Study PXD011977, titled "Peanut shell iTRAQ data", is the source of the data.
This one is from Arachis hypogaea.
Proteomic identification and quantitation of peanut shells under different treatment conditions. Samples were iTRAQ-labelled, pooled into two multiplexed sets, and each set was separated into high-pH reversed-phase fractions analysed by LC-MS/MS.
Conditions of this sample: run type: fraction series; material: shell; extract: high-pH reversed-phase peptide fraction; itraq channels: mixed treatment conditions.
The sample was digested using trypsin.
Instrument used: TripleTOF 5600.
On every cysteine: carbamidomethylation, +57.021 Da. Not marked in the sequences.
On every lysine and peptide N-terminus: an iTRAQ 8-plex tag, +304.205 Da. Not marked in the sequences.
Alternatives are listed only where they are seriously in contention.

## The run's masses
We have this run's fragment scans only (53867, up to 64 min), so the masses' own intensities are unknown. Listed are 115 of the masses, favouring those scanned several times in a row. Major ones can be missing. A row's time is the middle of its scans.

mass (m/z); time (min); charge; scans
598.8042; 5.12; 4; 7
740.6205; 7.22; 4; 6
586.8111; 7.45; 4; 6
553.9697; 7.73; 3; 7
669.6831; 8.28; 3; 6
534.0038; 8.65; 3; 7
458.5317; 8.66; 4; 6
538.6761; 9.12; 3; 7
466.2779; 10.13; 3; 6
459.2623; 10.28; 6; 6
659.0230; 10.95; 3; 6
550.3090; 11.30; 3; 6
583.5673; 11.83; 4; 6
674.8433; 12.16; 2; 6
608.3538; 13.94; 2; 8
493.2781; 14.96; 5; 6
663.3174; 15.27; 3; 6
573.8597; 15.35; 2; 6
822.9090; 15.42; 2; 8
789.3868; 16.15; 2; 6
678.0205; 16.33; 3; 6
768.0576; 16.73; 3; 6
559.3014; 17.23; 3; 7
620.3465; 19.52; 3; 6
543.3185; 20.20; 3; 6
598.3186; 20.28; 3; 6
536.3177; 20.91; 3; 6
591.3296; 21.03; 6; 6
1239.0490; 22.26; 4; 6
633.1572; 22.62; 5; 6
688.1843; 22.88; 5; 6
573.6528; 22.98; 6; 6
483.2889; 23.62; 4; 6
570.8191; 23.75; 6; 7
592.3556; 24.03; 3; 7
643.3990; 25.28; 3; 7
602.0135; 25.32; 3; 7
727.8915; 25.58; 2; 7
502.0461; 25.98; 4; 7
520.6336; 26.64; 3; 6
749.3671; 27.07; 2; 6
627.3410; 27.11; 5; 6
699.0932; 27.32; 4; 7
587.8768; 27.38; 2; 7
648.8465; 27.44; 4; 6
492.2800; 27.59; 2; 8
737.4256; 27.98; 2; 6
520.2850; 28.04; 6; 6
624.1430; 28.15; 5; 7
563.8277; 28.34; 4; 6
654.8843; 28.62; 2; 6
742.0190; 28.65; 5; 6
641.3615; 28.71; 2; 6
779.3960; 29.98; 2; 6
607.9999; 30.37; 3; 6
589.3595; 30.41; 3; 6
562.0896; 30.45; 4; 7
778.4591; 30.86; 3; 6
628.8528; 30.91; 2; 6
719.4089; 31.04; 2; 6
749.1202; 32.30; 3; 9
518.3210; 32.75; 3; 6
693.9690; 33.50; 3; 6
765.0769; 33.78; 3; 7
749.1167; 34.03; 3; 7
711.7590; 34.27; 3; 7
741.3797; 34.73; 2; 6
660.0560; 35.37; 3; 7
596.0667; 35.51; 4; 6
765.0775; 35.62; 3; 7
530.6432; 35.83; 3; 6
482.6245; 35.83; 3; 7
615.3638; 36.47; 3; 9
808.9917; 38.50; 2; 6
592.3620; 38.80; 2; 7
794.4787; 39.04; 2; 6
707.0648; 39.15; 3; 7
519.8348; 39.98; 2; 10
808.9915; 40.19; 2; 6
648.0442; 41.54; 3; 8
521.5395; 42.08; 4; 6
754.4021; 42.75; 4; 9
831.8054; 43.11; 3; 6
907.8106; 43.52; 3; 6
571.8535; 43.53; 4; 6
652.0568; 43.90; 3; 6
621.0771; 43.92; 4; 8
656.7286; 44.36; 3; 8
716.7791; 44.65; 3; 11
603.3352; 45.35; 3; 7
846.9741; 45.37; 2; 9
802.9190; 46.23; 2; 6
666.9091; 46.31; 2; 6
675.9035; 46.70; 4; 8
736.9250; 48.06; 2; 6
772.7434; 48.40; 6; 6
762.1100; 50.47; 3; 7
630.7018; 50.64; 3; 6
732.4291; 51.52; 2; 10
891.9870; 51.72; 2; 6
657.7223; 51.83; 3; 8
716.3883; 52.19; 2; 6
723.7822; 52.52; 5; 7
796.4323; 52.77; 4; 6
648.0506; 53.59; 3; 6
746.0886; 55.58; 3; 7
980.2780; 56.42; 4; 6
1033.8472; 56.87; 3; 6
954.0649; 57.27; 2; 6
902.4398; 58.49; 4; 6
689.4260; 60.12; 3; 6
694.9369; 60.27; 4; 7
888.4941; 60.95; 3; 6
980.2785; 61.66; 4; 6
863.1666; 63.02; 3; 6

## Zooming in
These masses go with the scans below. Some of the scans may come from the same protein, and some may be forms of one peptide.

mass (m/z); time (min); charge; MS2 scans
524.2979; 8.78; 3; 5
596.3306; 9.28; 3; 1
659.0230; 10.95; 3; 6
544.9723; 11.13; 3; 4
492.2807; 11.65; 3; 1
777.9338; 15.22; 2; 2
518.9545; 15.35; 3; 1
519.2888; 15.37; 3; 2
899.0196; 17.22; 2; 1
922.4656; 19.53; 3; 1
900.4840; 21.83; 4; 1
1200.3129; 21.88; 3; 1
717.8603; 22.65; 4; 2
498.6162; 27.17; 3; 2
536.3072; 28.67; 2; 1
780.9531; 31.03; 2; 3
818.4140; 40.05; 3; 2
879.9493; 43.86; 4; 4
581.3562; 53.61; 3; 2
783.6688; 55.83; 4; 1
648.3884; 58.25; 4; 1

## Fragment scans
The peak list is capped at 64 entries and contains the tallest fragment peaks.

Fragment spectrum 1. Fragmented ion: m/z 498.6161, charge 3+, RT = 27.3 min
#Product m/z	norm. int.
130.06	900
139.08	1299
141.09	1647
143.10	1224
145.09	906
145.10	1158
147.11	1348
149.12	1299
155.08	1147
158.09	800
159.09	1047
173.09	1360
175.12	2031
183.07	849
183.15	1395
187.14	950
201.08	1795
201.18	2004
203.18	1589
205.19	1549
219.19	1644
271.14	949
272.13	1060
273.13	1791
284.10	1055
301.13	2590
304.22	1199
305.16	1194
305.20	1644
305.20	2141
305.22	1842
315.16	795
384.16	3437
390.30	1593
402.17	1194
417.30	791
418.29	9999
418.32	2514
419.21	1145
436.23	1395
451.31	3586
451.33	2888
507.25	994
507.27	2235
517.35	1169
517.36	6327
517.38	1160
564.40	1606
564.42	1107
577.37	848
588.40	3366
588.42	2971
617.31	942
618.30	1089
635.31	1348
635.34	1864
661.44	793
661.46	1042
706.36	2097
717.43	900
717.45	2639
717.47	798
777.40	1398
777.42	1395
Putative peptide: LVAEAAQANFR
Certainty: near certain, 99%
Source protein: Nodulin-related protein 1 (Ahy_B03g062506, A0A444ZUV7)
Identified fragments:
| m/z | ion |
|---|---|
| 175.12 | y1 |
| 436.23 | y3 |
| 507.27 | y4 |
| 635.34 | y5 |
| 706.36 | y6 |
| 777.40 | y7 |
| 418.29 | b1 |
| 517.36 | b2 |
| 588.40 | b3 |
| 717.45 | b4 |
| 158.09 | y1-NH3 |
| 305.16 | y2-NH3 |
| 419.21 | y3-NH3 |
| 618.30 | y5-NH3 |
| 390.30 | a1 |
| 271.14 | int(AAQ) |

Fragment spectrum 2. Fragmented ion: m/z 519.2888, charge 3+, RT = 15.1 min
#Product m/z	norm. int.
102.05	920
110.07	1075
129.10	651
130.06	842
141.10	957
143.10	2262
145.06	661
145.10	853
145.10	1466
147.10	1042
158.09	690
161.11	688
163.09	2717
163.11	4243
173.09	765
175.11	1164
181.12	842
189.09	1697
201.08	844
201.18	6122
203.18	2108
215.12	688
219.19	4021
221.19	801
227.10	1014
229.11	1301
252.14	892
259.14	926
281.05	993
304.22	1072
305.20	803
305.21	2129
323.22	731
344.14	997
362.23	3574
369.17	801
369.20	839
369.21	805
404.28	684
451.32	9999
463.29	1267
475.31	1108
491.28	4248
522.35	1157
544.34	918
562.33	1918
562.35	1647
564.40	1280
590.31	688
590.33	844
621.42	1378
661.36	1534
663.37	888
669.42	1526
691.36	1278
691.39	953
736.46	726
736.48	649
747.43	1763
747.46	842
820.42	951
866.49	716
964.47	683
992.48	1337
Putative peptide: GISAGGFAASGVTR isolated at M+1
Certainty: likely, 75%
Source protein: Protein transport protein SEC23 (Ahy_B03g061792, A0A444ZRY2), if the peptide is right
Identified fragments:
| m/z | ion |
|---|---|
| 590.33 | y6 |
| 661.36 | y7 |
| 362.23 | b1 |
| 475.31 | b2 |
| 562.35 | b3 |
| 747.43 | b6 |
| 158.09 | y1-NH3 |
| 259.14 | y2-NH3 |
| 544.34 | b3-H2O |

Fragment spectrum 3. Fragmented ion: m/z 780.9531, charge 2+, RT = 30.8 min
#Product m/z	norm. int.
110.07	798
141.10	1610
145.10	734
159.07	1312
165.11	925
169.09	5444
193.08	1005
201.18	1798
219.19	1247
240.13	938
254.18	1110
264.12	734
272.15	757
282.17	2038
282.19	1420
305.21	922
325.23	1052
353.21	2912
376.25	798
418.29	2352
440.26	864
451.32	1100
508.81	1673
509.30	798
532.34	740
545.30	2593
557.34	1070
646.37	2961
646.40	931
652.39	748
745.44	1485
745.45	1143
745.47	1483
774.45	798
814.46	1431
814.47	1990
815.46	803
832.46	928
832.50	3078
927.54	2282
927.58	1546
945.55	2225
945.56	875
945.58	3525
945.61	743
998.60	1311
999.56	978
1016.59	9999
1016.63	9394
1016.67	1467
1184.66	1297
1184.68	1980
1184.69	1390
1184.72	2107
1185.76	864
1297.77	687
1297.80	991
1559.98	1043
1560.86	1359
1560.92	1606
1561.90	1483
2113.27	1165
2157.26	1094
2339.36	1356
Putative peptide: LNNVSLAPAIASS
Certainty: near certain, 99%
Source protein: 3-hydroxyisobutyrate dehydrogenase-like 1, mitochondrial (Ahy_A03g014502, A0A445DY80)
Identified fragments:
| m/z | ion |
|---|---|
| 193.08 | y2 |
| 264.12 | y3 |
| 545.30 | y6 |
| 418.29 | b1 |
| 532.34 | b2 |
| 646.37 | b3 |
| 745.45 | b4 |
| 832.50 | b5 |
| 945.56 | b6 |
| 1016.59 | b7 |
| 1184.69 | b9 |
| 1297.77 | b10 |
| 814.47 | b5-H2O |
| 815.46 | b5-NH3 |
| 927.54 | b6-H2O |
| 998.60 | b7-H2O |
| 999.56 | b7-NH3 |
| 353.21 | int(LAPA) |
| 305.21 | intact tag |

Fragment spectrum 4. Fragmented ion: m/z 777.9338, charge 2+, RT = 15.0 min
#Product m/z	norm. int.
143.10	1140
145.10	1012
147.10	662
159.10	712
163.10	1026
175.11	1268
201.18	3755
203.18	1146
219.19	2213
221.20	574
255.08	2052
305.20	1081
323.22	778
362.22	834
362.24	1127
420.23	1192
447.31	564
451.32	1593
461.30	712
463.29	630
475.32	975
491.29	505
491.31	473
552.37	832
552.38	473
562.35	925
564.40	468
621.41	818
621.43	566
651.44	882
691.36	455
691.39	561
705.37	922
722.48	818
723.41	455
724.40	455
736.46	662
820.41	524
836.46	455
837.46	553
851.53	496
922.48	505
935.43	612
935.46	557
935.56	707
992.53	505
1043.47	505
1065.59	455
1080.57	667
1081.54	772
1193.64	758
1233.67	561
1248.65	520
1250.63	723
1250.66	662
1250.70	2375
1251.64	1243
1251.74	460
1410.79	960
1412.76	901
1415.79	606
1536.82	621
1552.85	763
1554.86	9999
Putative peptide: GISAGGFAASGVTR
Certainty: very likely, 90%
Source protein: Protein transport protein SEC23 (Ahy_B03g061792, A0A444ZRY2)
Identified fragments:
| m/z | ion |
|---|---|
| 922.48 | y10 |
| 1080.57 | y12 |
| 1193.64 | y13 |
| 362.24 | b1 |
| 475.32 | b2 |
| 562.35 | b3 |
| 1554.86 | precursor |

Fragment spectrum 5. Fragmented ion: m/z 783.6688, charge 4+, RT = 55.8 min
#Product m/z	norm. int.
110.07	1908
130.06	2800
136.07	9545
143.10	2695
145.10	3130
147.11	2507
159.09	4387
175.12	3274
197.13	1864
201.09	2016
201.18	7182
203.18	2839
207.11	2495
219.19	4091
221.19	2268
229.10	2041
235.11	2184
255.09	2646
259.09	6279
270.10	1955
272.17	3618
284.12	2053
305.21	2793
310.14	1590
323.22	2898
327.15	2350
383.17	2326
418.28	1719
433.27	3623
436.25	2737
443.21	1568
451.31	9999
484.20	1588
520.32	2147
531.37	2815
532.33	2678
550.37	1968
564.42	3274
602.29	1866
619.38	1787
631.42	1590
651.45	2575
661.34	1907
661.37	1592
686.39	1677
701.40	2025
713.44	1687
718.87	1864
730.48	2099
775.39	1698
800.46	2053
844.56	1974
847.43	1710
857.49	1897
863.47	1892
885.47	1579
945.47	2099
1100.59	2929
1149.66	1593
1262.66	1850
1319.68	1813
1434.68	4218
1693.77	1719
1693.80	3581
Putative peptide: MIHNGIEYGDMQLIAEAYDVLK
Certainty: very likely, 90%
Source protein: 6-phosphogluconate dehydrogenase, decarboxylating (Ahy_A10g047332, A0A445B2A8)
Identified fragments:
| m/z | ion |
|---|---|
| 451.31 | y1 |
| 436.25 | b1 |
| 686.39 | b3 |
| 1262.66 | b8 |
| 1319.68 | b9 |
| 1434.68 | b10 |
| 1693.80 | b12 |
| 110.07 | Imm-H |
| 136.07 | Imm-Y |
| 305.21 | intact tag |

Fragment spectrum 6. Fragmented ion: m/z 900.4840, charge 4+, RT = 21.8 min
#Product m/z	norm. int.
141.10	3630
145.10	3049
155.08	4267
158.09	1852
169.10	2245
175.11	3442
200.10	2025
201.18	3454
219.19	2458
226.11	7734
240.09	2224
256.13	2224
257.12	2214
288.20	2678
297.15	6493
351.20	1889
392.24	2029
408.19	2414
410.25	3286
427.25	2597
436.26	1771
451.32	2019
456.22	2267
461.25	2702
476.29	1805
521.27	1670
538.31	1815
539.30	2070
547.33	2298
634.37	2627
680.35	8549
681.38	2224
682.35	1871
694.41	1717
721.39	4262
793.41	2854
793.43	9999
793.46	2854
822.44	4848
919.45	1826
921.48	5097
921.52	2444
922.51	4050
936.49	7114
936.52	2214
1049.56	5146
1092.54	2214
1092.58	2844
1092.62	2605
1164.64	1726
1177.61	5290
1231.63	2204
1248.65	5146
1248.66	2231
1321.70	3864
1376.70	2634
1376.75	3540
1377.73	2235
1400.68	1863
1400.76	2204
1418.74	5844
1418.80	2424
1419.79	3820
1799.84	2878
Putative peptide: SSSNIQQQAQPQALQPGLPASAGVNTSSATLSR
Certainty: very likely, 90%
Source protein: Peroxisomal membrane protein PEX14 (Ahy_B01g054842, A0A445AUI3)
Identified fragments:
| m/z | ion |
|---|---|
| 547.33 | y5 |
| 721.39 | y7 |
| 822.44 | y8 |
| 936.49 | y9 |
| 1092.58 | y11 |
| 1321.70 | y14 |
| 1418.74 | y15 |
| 392.24 | b1 |
| 680.35 | b4 |
| 793.43 | b5 |
| 921.48 | b6 |
| 1049.56 | b7 |
| 1177.61 | b8 |
| 1248.65 | b9 |
| 1376.70 | b10 |
| 919.45 | y9-NH3 |
| 1231.63 | b9-NH3 |
| 538.31 | a3 |
| 436.26 | int(PGLPA) |
| 456.22 | int(QQQA) |

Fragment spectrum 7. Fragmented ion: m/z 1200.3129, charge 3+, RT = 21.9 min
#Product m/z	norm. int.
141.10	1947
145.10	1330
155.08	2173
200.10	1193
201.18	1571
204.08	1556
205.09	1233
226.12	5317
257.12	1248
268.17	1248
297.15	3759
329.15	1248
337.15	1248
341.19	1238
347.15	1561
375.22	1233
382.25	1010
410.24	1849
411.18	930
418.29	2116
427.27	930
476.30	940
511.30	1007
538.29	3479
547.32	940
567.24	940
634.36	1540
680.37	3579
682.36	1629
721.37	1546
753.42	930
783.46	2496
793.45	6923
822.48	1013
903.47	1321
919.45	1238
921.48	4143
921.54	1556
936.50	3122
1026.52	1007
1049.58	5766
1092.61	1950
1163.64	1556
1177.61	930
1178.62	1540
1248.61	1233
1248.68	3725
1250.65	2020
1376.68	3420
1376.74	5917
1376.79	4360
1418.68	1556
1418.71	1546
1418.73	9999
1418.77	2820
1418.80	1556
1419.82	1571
The same neutral mass as scan 6, in a different charge state and at about the same time. Shared peaks include scan 6's b5, b6, b8, y5, y7 and y15.
Putative peptide: SSSNIQQQAQPQALQPGLPASAGVNTSSATLSR
Certainty: very likely, 90%
Source protein: Peroxisomal membrane protein PEX14 (Ahy_B01g054842, A0A445AUI3)
Identified fragments:
| m/z | ion |
|---|---|
| 547.32 | y5 |
| 634.36 | y6 |
| 721.37 | y7 |
| 1250.65 | y13 |
| 1418.73 | y15 |
| 793.45 | b5 |
| 921.48 | b6 |
| 1177.61 | b8 |
| 919.45 | y9-NH3 |
| 268.17 | int(PGL) |
| 410.24 | int(PQAL) |

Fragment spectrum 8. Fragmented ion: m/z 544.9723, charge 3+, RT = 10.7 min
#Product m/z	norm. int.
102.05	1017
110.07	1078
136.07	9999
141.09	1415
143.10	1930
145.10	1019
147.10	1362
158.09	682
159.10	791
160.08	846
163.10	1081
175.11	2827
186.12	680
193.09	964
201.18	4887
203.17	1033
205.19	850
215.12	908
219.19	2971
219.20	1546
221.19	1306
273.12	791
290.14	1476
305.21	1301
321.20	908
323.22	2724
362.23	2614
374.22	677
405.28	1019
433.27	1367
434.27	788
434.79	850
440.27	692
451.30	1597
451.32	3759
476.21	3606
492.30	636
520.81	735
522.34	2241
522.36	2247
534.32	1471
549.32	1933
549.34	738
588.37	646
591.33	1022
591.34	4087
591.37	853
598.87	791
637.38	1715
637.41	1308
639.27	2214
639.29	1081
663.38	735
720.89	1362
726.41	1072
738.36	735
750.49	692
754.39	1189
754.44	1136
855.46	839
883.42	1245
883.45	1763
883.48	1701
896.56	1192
Putative peptide: GATGYELDAK
Certainty: near certain, 99%
Source protein: DUF538 domain-containing protein (Ahy_B06g080557, A0A444YID0)
Identified fragments:
| m/z | ion |
|---|---|
| 451.32 | y1 |
| 522.36 | y2 |
| 637.38 | y3 |
| 362.23 | b1 |
| 433.27 | b2 |
| 534.32 | b3 |
| 591.34 | b4 |
| 754.39 | b5 |
| 883.45 | b6 |
| 405.28 | a2 |
| 726.41 | a5 |
| 305.21 | intact tag |

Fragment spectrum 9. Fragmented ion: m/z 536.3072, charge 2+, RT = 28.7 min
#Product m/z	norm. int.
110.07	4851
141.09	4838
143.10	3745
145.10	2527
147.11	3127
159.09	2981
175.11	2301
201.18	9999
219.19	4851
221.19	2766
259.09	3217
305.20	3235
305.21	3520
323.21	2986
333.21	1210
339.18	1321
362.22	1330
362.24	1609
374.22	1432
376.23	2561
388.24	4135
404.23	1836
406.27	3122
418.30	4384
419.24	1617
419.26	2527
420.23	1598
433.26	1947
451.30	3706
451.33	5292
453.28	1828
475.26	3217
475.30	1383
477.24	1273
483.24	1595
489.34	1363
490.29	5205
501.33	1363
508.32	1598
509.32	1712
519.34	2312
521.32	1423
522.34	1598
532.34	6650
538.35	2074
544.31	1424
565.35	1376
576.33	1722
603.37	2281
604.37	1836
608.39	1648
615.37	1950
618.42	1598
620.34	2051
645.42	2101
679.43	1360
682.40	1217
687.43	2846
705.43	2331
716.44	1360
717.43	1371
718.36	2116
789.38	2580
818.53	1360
Putative peptide: no peptide assigned

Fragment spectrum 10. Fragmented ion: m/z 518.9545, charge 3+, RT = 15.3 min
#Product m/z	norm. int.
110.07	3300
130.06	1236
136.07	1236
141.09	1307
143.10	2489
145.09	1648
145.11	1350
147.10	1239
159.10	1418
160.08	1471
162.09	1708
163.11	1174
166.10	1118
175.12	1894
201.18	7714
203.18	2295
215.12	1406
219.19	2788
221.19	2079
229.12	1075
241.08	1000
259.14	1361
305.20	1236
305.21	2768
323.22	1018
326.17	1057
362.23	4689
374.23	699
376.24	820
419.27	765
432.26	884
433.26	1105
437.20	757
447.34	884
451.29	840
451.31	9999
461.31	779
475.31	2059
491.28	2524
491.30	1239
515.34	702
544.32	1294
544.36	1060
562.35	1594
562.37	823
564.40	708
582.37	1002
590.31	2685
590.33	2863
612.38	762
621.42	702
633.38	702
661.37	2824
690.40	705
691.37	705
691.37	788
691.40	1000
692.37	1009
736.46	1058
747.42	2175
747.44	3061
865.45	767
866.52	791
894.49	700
The same neutral mass as scan 4, at another charge and at about the same time. Shared peaks include that scan's b1, b2 and b3.
Putative peptide: GISAGGFAASGVTR
Certainty: near certain, 99%
Source protein: Protein transport protein SEC23 (Ahy_B03g061792, A0A444ZRY2)
Identified fragments:
| m/z | ion |
|---|---|
| 175.12 | y1 |
| 432.26 | y4 |
| 590.33 | y6 |
| 661.37 | y7 |
| 865.45 | y9 |
| 362.23 | b1 |
| 475.31 | b2 |
| 562.35 | b3 |
| 633.38 | b4 |
| 690.40 | b5 |
| 747.42 | b6 |
| 894.49 | b7 |
| 259.14 | y2-NH3 |
| 544.32 | b3-H2O |
| 305.21 | intact tag |

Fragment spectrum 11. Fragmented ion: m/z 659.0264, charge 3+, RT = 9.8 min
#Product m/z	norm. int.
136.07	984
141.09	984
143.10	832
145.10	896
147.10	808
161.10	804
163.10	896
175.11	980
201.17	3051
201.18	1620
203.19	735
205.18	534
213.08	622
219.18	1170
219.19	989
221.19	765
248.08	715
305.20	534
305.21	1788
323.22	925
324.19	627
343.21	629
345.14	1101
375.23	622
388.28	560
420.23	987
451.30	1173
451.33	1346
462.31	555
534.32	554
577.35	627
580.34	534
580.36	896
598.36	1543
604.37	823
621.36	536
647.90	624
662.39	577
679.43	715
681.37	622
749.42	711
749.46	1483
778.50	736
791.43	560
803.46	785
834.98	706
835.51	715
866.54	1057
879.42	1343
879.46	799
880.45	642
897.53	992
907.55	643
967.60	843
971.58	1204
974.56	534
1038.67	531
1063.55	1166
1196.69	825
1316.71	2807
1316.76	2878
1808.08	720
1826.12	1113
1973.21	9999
Putative peptide: TTNEEIAYPSNK
Certainty: very likely, 90%
Source protein: Agenet domain-containing protein (Ahy_A03g015106, A0A445DZN7)
Identified fragments:
| m/z | ion |
|---|---|
| 451.33 | y1 |
| 749.46 | y4 |
| 375.23 | y4 2+ |
| 621.36 | b3 |
| 879.42 | b5 |
| 1063.55 | b7 |

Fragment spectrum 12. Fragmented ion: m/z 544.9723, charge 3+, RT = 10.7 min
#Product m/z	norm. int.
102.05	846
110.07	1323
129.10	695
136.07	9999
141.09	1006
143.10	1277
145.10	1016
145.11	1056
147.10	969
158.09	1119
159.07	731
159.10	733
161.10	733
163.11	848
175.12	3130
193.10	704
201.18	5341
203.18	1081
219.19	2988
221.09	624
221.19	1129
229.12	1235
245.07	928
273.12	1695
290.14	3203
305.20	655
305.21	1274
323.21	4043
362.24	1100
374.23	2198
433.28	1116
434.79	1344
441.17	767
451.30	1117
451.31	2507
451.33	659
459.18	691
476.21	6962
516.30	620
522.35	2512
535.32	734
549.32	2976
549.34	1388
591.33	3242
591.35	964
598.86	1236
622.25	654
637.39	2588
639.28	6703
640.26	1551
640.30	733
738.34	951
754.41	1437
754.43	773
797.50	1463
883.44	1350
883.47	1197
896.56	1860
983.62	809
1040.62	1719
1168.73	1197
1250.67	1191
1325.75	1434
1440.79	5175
Same precursor as scan 8 and at about the same time. Recurring here: that scan's b1, b2, b4, b5, b6, y1, y2 and y3.
Putative peptide: GATGYELDAK
Certainty: very likely, 90%
Source protein: DUF538 domain-containing protein (Ahy_B06g080557, A0A444YID0)
Identified fragments:
| m/z | ion |
|---|---|
| 451.31 | y1 |
| 522.35 | y2 |
| 637.39 | y3 |
| 362.24 | b1 |
| 433.28 | b2 |
| 591.33 | b4 |
| 754.41 | b5 |
| 883.44 | b6 |
| 516.30 | b3-H2O |

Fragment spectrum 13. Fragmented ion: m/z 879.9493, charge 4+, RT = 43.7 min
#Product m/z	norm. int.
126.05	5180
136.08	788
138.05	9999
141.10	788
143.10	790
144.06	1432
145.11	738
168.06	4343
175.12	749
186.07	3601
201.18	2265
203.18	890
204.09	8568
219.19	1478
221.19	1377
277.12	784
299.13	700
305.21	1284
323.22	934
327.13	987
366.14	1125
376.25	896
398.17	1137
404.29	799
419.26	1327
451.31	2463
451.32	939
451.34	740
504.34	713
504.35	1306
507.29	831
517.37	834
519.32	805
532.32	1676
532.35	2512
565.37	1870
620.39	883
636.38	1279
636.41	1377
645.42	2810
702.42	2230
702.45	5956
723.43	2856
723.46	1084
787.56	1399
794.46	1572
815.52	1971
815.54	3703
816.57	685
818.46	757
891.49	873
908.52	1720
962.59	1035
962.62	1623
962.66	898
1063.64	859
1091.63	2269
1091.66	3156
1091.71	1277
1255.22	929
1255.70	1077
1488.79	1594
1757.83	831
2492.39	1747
Putative peptide: no confident match

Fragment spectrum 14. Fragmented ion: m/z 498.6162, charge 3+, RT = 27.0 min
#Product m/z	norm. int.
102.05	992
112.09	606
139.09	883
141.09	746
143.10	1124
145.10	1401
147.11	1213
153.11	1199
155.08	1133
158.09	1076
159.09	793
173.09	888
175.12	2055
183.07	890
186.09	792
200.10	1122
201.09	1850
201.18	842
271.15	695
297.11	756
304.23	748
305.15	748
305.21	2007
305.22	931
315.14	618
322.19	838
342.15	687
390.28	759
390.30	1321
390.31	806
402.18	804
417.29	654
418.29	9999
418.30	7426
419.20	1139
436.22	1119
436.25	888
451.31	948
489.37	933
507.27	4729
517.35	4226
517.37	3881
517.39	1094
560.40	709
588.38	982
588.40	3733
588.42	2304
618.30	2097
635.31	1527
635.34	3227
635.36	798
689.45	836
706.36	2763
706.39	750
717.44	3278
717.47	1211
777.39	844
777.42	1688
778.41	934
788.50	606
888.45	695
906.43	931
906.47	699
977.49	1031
The same precursor as scan 1 and at about the same time. The peaks in common include scan 1's b2, b3, b4, y1, y3, y4, y6 and y7.
Putative peptide: LVAEAAQANFR
Certainty: near certain, 99%
Source protein: Nodulin-related protein 1 (Ahy_B03g062506, A0A444ZUV7)
Identified fragments:
| m/z | ion |
|---|---|
| 175.12 | y1 |
| 322.19 | y2 |
| 436.22 | y3 |
| 507.27 | y4 |
| 706.36 | y6 |
| 777.39 | y7 |
| 906.43 | y8 |
| 977.49 | y9 |
| 418.30 | b1 |
| 517.37 | b2 |
| 588.40 | b3 |
| 717.44 | b4 |
| 158.09 | y1-NH3 |
| 419.20 | y3-NH3 |
| 618.30 | y5-NH3 |
| 888.45 | y8-H2O |
| 390.30 | a1 |
| 489.37 | a2 |
| 560.40 | a3 |
| 689.45 | a4 |
| 173.09 | int(AE-CO) |
| 186.09 | int(AN) |
| 200.10 | int(AQ) |
| 201.09 | int(AE) |
| 112.09 | Imm-R-NH3 |

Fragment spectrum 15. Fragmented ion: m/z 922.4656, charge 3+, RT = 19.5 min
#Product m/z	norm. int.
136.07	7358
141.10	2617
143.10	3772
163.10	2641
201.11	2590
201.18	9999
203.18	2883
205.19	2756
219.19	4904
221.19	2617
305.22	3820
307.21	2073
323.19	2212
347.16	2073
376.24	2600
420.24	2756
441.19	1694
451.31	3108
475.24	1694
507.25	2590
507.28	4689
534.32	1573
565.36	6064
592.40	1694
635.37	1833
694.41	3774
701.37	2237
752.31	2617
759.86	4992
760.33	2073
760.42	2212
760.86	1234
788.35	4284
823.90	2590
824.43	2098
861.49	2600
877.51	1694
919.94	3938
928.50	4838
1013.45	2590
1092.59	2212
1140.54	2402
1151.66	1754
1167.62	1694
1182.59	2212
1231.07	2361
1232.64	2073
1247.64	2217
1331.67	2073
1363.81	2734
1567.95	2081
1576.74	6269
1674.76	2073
Putative peptide: SDYREEVYGDGVYAYEGGK
Certainty: very likely, 90%
Source protein: FYVE-type domain-containing protein (Ahy_A06g026209, A0A445CJR8)
Identified fragments:
| m/z | ion |
|---|---|
| 565.36 | y3 |
| 694.41 | y4 |
| 928.50 | y6 |
| 1247.64 | y9 |
| 507.28 | b2 |
| 759.86 | b10 2+ |
| 788.35 | b11 2+ |
| 1674.76 | b12 |
| 420.24 | y5-H2O 2+ |

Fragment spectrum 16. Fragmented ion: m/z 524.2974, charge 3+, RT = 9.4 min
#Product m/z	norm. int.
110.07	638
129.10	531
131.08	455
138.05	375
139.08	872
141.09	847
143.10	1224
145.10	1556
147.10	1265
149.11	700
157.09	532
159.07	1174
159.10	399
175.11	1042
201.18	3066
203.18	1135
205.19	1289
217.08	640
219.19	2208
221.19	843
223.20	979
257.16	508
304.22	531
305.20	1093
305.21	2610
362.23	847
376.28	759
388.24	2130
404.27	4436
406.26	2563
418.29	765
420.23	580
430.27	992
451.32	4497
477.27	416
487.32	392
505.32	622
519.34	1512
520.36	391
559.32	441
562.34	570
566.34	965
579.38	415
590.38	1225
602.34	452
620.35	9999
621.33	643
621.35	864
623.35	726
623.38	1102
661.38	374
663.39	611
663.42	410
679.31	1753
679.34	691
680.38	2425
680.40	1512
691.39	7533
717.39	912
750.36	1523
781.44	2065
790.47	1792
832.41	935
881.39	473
Putative peptide: VTDAVTGGDK
Certainty: near certain, 98%
Source protein: Uncharacterized protein (DS421_19g665770, A0A6B9VBK0)
Identified fragments:
| m/z | ion |
|---|---|
| 451.32 | y1 |
| 566.34 | y2 |
| 623.38 | y3 |
| 680.38 | y4 |
| 781.44 | y5 |
| 404.27 | b1 |
| 620.35 | b3 |
| 691.39 | b4 |
| 790.47 | b5 |
| 487.32 | b2-H2O |
| 602.34 | b3-H2O |
| 376.28 | a1 |
| 663.39 | a4 |
| 217.08 | int(TD) |

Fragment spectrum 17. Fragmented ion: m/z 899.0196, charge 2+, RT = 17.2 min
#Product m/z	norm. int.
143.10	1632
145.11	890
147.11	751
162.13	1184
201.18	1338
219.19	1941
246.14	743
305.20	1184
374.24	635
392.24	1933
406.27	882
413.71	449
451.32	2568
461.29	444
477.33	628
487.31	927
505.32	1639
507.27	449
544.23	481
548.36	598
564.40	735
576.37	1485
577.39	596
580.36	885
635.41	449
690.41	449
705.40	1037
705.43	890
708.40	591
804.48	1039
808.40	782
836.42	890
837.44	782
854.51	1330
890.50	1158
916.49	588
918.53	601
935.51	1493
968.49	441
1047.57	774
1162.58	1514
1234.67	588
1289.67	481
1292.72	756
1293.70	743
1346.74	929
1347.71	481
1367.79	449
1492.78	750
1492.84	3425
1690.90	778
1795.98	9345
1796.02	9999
Putative peptide: SIAEVNEDALK
Certainty: near certain, 99%
Source protein: Uncharacterized protein (Ahy_A06g028755, A0A445CRR2)
Identified fragments:
| m/z | ion |
|---|---|
| 451.32 | y1 |
| 564.40 | y2 |
| 1292.72 | y9 |
| 392.24 | b1 |
| 505.32 | b2 |
| 576.37 | b3 |
| 705.40 | b4 |
| 804.48 | b5 |
| 918.53 | b6 |
| 1047.57 | b7 |
| 1162.58 | b8 |
| 1346.74 | b10 |
| 487.31 | b2-H2O |
| 477.33 | a2 |
| 548.36 | a3 |
| 890.50 | precursor-NH3 2+ |

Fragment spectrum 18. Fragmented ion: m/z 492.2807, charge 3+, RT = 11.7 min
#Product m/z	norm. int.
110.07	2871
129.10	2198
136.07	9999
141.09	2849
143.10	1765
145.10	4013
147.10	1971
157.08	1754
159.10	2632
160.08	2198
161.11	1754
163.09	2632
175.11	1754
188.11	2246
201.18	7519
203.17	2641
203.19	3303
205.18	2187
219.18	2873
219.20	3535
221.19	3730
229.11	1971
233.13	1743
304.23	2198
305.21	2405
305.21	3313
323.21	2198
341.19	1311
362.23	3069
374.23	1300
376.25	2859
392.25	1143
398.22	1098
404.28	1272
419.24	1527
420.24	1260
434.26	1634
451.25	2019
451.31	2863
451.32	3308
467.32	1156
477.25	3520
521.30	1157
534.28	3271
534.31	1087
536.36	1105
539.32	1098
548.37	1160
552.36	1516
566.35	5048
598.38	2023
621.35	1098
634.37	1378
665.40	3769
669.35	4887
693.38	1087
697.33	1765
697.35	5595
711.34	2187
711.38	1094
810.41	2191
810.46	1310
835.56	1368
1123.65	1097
Putative peptide: GDGYLVDK
Certainty: likely, 80%
Source protein: 6-phosphogluconate dehydrogenase, decarboxylating (Ahy_A10g047332, A0A445B2A8), if the peptide is right
Identified fragments:
| m/z | ion |
|---|---|
| 451.32 | y1 |
| 566.35 | y2 |
| 665.40 | y3 |
| 362.23 | b1 |
| 534.28 | b3 |
| 697.35 | b4 |
| 810.41 | b5 |
| 669.35 | a4 |

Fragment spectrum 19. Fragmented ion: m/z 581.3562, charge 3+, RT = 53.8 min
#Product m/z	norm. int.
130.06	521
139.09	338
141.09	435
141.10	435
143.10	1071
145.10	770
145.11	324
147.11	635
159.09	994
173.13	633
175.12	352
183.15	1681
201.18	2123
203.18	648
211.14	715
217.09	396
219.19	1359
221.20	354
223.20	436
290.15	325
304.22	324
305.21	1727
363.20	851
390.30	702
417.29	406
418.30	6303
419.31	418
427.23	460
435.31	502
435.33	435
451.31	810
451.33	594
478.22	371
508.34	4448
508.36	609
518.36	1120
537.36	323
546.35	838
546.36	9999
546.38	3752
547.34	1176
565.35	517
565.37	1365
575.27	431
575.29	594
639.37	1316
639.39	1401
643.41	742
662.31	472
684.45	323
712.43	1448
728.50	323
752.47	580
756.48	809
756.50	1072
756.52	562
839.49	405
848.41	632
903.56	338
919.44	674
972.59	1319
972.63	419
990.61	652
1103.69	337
Putative peptide: LQPLFSLMGK
Certainty: near certain, 99%
Source protein: 3-hydroxyisobutyrate dehydrogenase-like 1, mitochondrial (Ahy_A03g014502, A0A445DY80)
Identified fragments:
| m/z | ion |
|---|---|
| 451.31 | y1 |
| 508.34 | y2 |
| 639.39 | y3 |
| 752.47 | y4 |
| 839.49 | y5 |
| 418.30 | b1 |
| 546.36 | b2 |
| 643.41 | b3 |
| 756.50 | b4 |
| 903.56 | b5 |
| 990.61 | b6 |
| 1103.69 | b7 |
| 972.59 | b6-H2O |
| 390.30 | a1 |
| 518.36 | a2 |
| 728.50 | a4 |

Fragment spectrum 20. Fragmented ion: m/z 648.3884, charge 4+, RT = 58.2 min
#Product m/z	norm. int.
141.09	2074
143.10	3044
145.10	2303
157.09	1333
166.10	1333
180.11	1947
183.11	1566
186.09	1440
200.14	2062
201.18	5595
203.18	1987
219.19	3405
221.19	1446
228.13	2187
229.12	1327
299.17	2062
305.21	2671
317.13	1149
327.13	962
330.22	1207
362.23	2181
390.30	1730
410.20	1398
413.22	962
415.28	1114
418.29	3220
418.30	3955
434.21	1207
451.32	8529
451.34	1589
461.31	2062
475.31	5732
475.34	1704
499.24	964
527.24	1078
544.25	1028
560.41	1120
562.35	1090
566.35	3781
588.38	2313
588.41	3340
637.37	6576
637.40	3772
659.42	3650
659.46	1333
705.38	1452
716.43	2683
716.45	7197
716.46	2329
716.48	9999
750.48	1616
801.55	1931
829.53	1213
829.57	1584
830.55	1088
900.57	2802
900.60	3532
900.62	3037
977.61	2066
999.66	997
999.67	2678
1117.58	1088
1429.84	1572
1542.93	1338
Putative peptide: IGLAGLAVMGQNLALNIADK
Certainty: near certain, 99%
Source protein: a variant or close relative of 6-phosphogluconate dehydrogenase, decarboxylating (Ahy_A10g047332, A0A445B2A8)
Identified fragments:
| m/z | ion |
|---|---|
| 451.32 | y1 |
| 566.35 | y2 |
| 637.37 | y3 |
| 750.48 | y4 |
| 977.61 | y6 |
| 418.30 | b1 |
| 475.31 | b2 |
| 716.46 | b5 |
| 900.57 | b7 |
| 999.66 | b8 |
| 1429.84 | b12 |
| 1542.93 | b13 |
| 390.30 | a1 |
| 560.41 | a3 |
| 299.17 | int(NLA) |
| 413.22 | int(GQNL) |

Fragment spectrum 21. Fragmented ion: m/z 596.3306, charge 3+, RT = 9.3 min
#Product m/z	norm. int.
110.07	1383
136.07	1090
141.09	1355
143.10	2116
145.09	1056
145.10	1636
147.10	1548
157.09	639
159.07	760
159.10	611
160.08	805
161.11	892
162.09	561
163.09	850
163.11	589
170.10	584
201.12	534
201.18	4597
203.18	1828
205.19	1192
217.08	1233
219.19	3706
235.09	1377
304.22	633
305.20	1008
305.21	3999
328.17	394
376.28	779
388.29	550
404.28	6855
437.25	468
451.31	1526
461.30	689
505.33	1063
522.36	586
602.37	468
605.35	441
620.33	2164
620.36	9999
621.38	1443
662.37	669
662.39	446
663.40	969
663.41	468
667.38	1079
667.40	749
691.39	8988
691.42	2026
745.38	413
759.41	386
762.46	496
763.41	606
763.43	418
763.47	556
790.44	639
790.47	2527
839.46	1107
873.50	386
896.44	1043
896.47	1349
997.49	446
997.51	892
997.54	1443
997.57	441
Compared with scan 16, the neutral mass is about 216.10 Da heavier. Recurring here: scan 16's b1, b3, b4 and b5. Shifted by that mass: that scan's y1 to 667.40 (y3 here), y4 to 896.47 (y6 here).
Putative peptide: VTDAVTGGDKTD
Certainty: near certain, 99%
Source protein: Uncharacterized protein (DS421_19g665770, A0A6B9VBK0)
Identified fragments:
| m/z | ion |
|---|---|
| 235.09 | y2 |
| 667.40 | y3 |
| 896.47 | y6 |
| 997.51 | y7 |
| 404.28 | b1 |
| 505.33 | b2 |
| 620.36 | b3 |
| 691.39 | b4 |
| 790.47 | b5 |
| 873.50 | b6-H2O |
| 663.40 | a4 |
| 762.46 | a5 |

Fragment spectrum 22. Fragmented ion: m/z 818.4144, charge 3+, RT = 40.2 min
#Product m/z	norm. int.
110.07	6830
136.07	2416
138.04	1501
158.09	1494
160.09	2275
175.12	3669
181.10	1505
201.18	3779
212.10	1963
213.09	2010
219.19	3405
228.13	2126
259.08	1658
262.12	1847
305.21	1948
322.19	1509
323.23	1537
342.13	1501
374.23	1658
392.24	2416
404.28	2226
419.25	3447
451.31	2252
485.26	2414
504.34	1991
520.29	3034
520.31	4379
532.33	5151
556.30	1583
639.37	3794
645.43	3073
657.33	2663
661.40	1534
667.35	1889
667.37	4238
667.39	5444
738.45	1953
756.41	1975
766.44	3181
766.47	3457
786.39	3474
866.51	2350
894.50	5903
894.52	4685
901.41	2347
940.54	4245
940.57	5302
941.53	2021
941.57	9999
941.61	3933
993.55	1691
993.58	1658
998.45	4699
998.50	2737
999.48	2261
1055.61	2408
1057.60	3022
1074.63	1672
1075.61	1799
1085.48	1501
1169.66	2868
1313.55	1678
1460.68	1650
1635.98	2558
Putative peptide: SQFVQVFNNSPDETAYFR
Certainty: near certain, 99%
Source protein: Protein transport protein SEC23 (Ahy_B03g061792, A0A444ZRY2)
Identified fragments:
| m/z | ion |
|---|---|
| 175.12 | y1 |
| 322.19 | y2 |
| 485.26 | y3 |
| 556.30 | y4 |
| 657.33 | y5 |
| 786.39 | y6 |
| 901.41 | y7 |
| 998.45 | y8 |
| 1085.48 | y9 |
| 1313.55 | y11 |
| 392.24 | b1 |
| 520.31 | b2 |
| 667.37 | b3 |
| 766.44 | b4 |
| 894.50 | b5 |
| 993.58 | b6 |
| 158.09 | y1-NH3 |
| 639.37 | a3 |
| 738.45 | a4 |
| 342.13 | int(PDE) |
| 136.07 | Imm-Y |
| 305.21 | intact tag |

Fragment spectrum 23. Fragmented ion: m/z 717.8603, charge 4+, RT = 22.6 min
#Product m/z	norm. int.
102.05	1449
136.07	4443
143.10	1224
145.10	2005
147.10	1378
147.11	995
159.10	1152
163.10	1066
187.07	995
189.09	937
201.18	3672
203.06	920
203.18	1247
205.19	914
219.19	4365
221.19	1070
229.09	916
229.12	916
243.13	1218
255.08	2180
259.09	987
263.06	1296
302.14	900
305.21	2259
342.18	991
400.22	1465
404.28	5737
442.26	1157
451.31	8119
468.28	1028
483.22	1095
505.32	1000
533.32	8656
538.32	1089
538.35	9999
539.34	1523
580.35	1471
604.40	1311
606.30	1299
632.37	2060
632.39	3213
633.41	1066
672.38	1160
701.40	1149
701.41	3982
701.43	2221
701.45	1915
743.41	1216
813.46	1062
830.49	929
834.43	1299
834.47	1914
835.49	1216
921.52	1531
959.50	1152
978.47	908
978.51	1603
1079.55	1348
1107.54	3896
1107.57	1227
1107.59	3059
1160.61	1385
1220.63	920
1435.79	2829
Putative peptide: VEVSDSGELNNLM[Oxidation]DSEQYSK
Certainty: near certain, 99%
Source protein: Glycine cleavage system H protein (Ahy_A04g020187, A0A445DHE6)
Identified fragments:
| m/z | ion |
|---|---|
| 451.31 | y1 |
| 538.35 | y2 |
| 701.41 | y3 |
| 404.28 | b1 |
| 533.32 | b2 |
| 632.39 | b3 |
| 834.47 | b5 |
| 978.51 | b7 |
| 1107.54 | b8 |
| 1220.63 | b9 |
| 604.40 | a3 |
| 1079.55 | a8 |
| 342.18 | int(LNN) |
| 305.21 | intact tag |

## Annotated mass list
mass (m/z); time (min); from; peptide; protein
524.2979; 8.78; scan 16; VTDAVTGGDK; Uncharacterized protein (A0A6B9VBK0)
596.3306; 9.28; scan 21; VTDAVTGGDKTD; Uncharacterized protein (A0A6B9VBK0)
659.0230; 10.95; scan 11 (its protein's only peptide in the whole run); TTNEEIAYPSNK; Agenet domain-containing protein (A0A445DZN7) (rests on one peptide)
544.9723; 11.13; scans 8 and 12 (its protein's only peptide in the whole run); GATGYELDAK; DUF538 domain-containing protein (A0A444YID0) (rests on one peptide)
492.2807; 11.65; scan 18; GDGYLVDK (uncertain); 6-phosphogluconate dehydrogenase, decarboxylating (A0A445B2A8), if the peptide is right
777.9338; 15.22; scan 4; GISAGGFAASGVTR; Protein transport protein SEC23 (A0A444ZRY2)
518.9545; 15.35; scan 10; GISAGGFAASGVTR; Protein transport protein SEC23 (A0A444ZRY2)
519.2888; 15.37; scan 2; GISAGGFAASGVTR isolated at M+1 (uncertain); Protein transport protein SEC23 (A0A444ZRY2), if the peptide is right
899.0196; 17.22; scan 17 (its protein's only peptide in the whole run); SIAEVNEDALK; Uncharacterized protein (A0A445CRR2) (rests on one peptide)
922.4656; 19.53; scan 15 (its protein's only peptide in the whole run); SDYREEVYGDGVYAYEGGK; FYVE-type domain-containing protein (A0A445CJR8) (rests on one peptide)
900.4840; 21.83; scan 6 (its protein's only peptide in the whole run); SSSNIQQQAQPQALQPGLPASAGVNTSSATLSR; Peroxisomal membrane protein PEX14 (A0A445AUI3) (rests on one peptide)
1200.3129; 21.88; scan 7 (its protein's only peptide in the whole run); SSSNIQQQAQPQALQPGLPASAGVNTSSATLSR; Peroxisomal membrane protein PEX14 (A0A445AUI3) (rests on one peptide)
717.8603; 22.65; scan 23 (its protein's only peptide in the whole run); VEVSDSGELNNLM[Oxidation]DSEQYSK; Glycine cleavage system H protein (A0A445DHE6) (rests on one peptide)
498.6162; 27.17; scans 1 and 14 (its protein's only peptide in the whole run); LVAEAAQANFR; Nodulin-related protein 1 (A0A444ZUV7) (rests on one peptide)
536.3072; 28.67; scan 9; unknown; -
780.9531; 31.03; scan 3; LNNVSLAPAIASS; 3-hydroxyisobutyrate dehydrogenase-like 1, mitochondrial (A0A445DY80)
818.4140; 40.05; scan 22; SQFVQVFNNSPDETAYFR; Protein transport protein SEC23 (A0A444ZRY2)
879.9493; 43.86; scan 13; unknown; -
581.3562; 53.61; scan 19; LQPLFSLMGK; 3-hydroxyisobutyrate dehydrogenase-like 1, mitochondrial (A0A445DY80)
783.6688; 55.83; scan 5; MIHNGIEYGDMQLIAEAYDVLK; 6-phosphogluconate dehydrogenase, decarboxylating (A0A445B2A8)
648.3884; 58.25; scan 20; IGLAGLAVMGQNLALNIADK; a variant or close relative of 6-phosphogluconate dehydrogenase, decarboxylating (A0A445B2A8)

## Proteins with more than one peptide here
- Scans 3 and 19: 2 peptides of 3-hydroxyisobutyrate dehydrogenase-like 1, mitochondrial (Ahy_A03g014502, A0A445DY80). These scans cover residues 181-190 and 321-333 of its 333 residues.
- Scans 4, 10 and 22: 2 peptides of Protein transport protein SEC23 (Ahy_B03g061792, A0A444ZRY2). These scans cover residues 230-243 and 604-621 of its 779 residues. Scan 2 may belong here too.
- Scans 5 and 20: 2 peptides of 6-phosphogluconate dehydrogenase, decarboxylating (Ahy_A10g047332, A0A445B2A8) or of its close relatives. Scan 18 may belong here too.
- Scans 16 and 21: 2 peptides of Uncharacterized protein (DS421_19g665770, A0A6B9VBK0). These scans cover residues 144-155 of its 155 residues.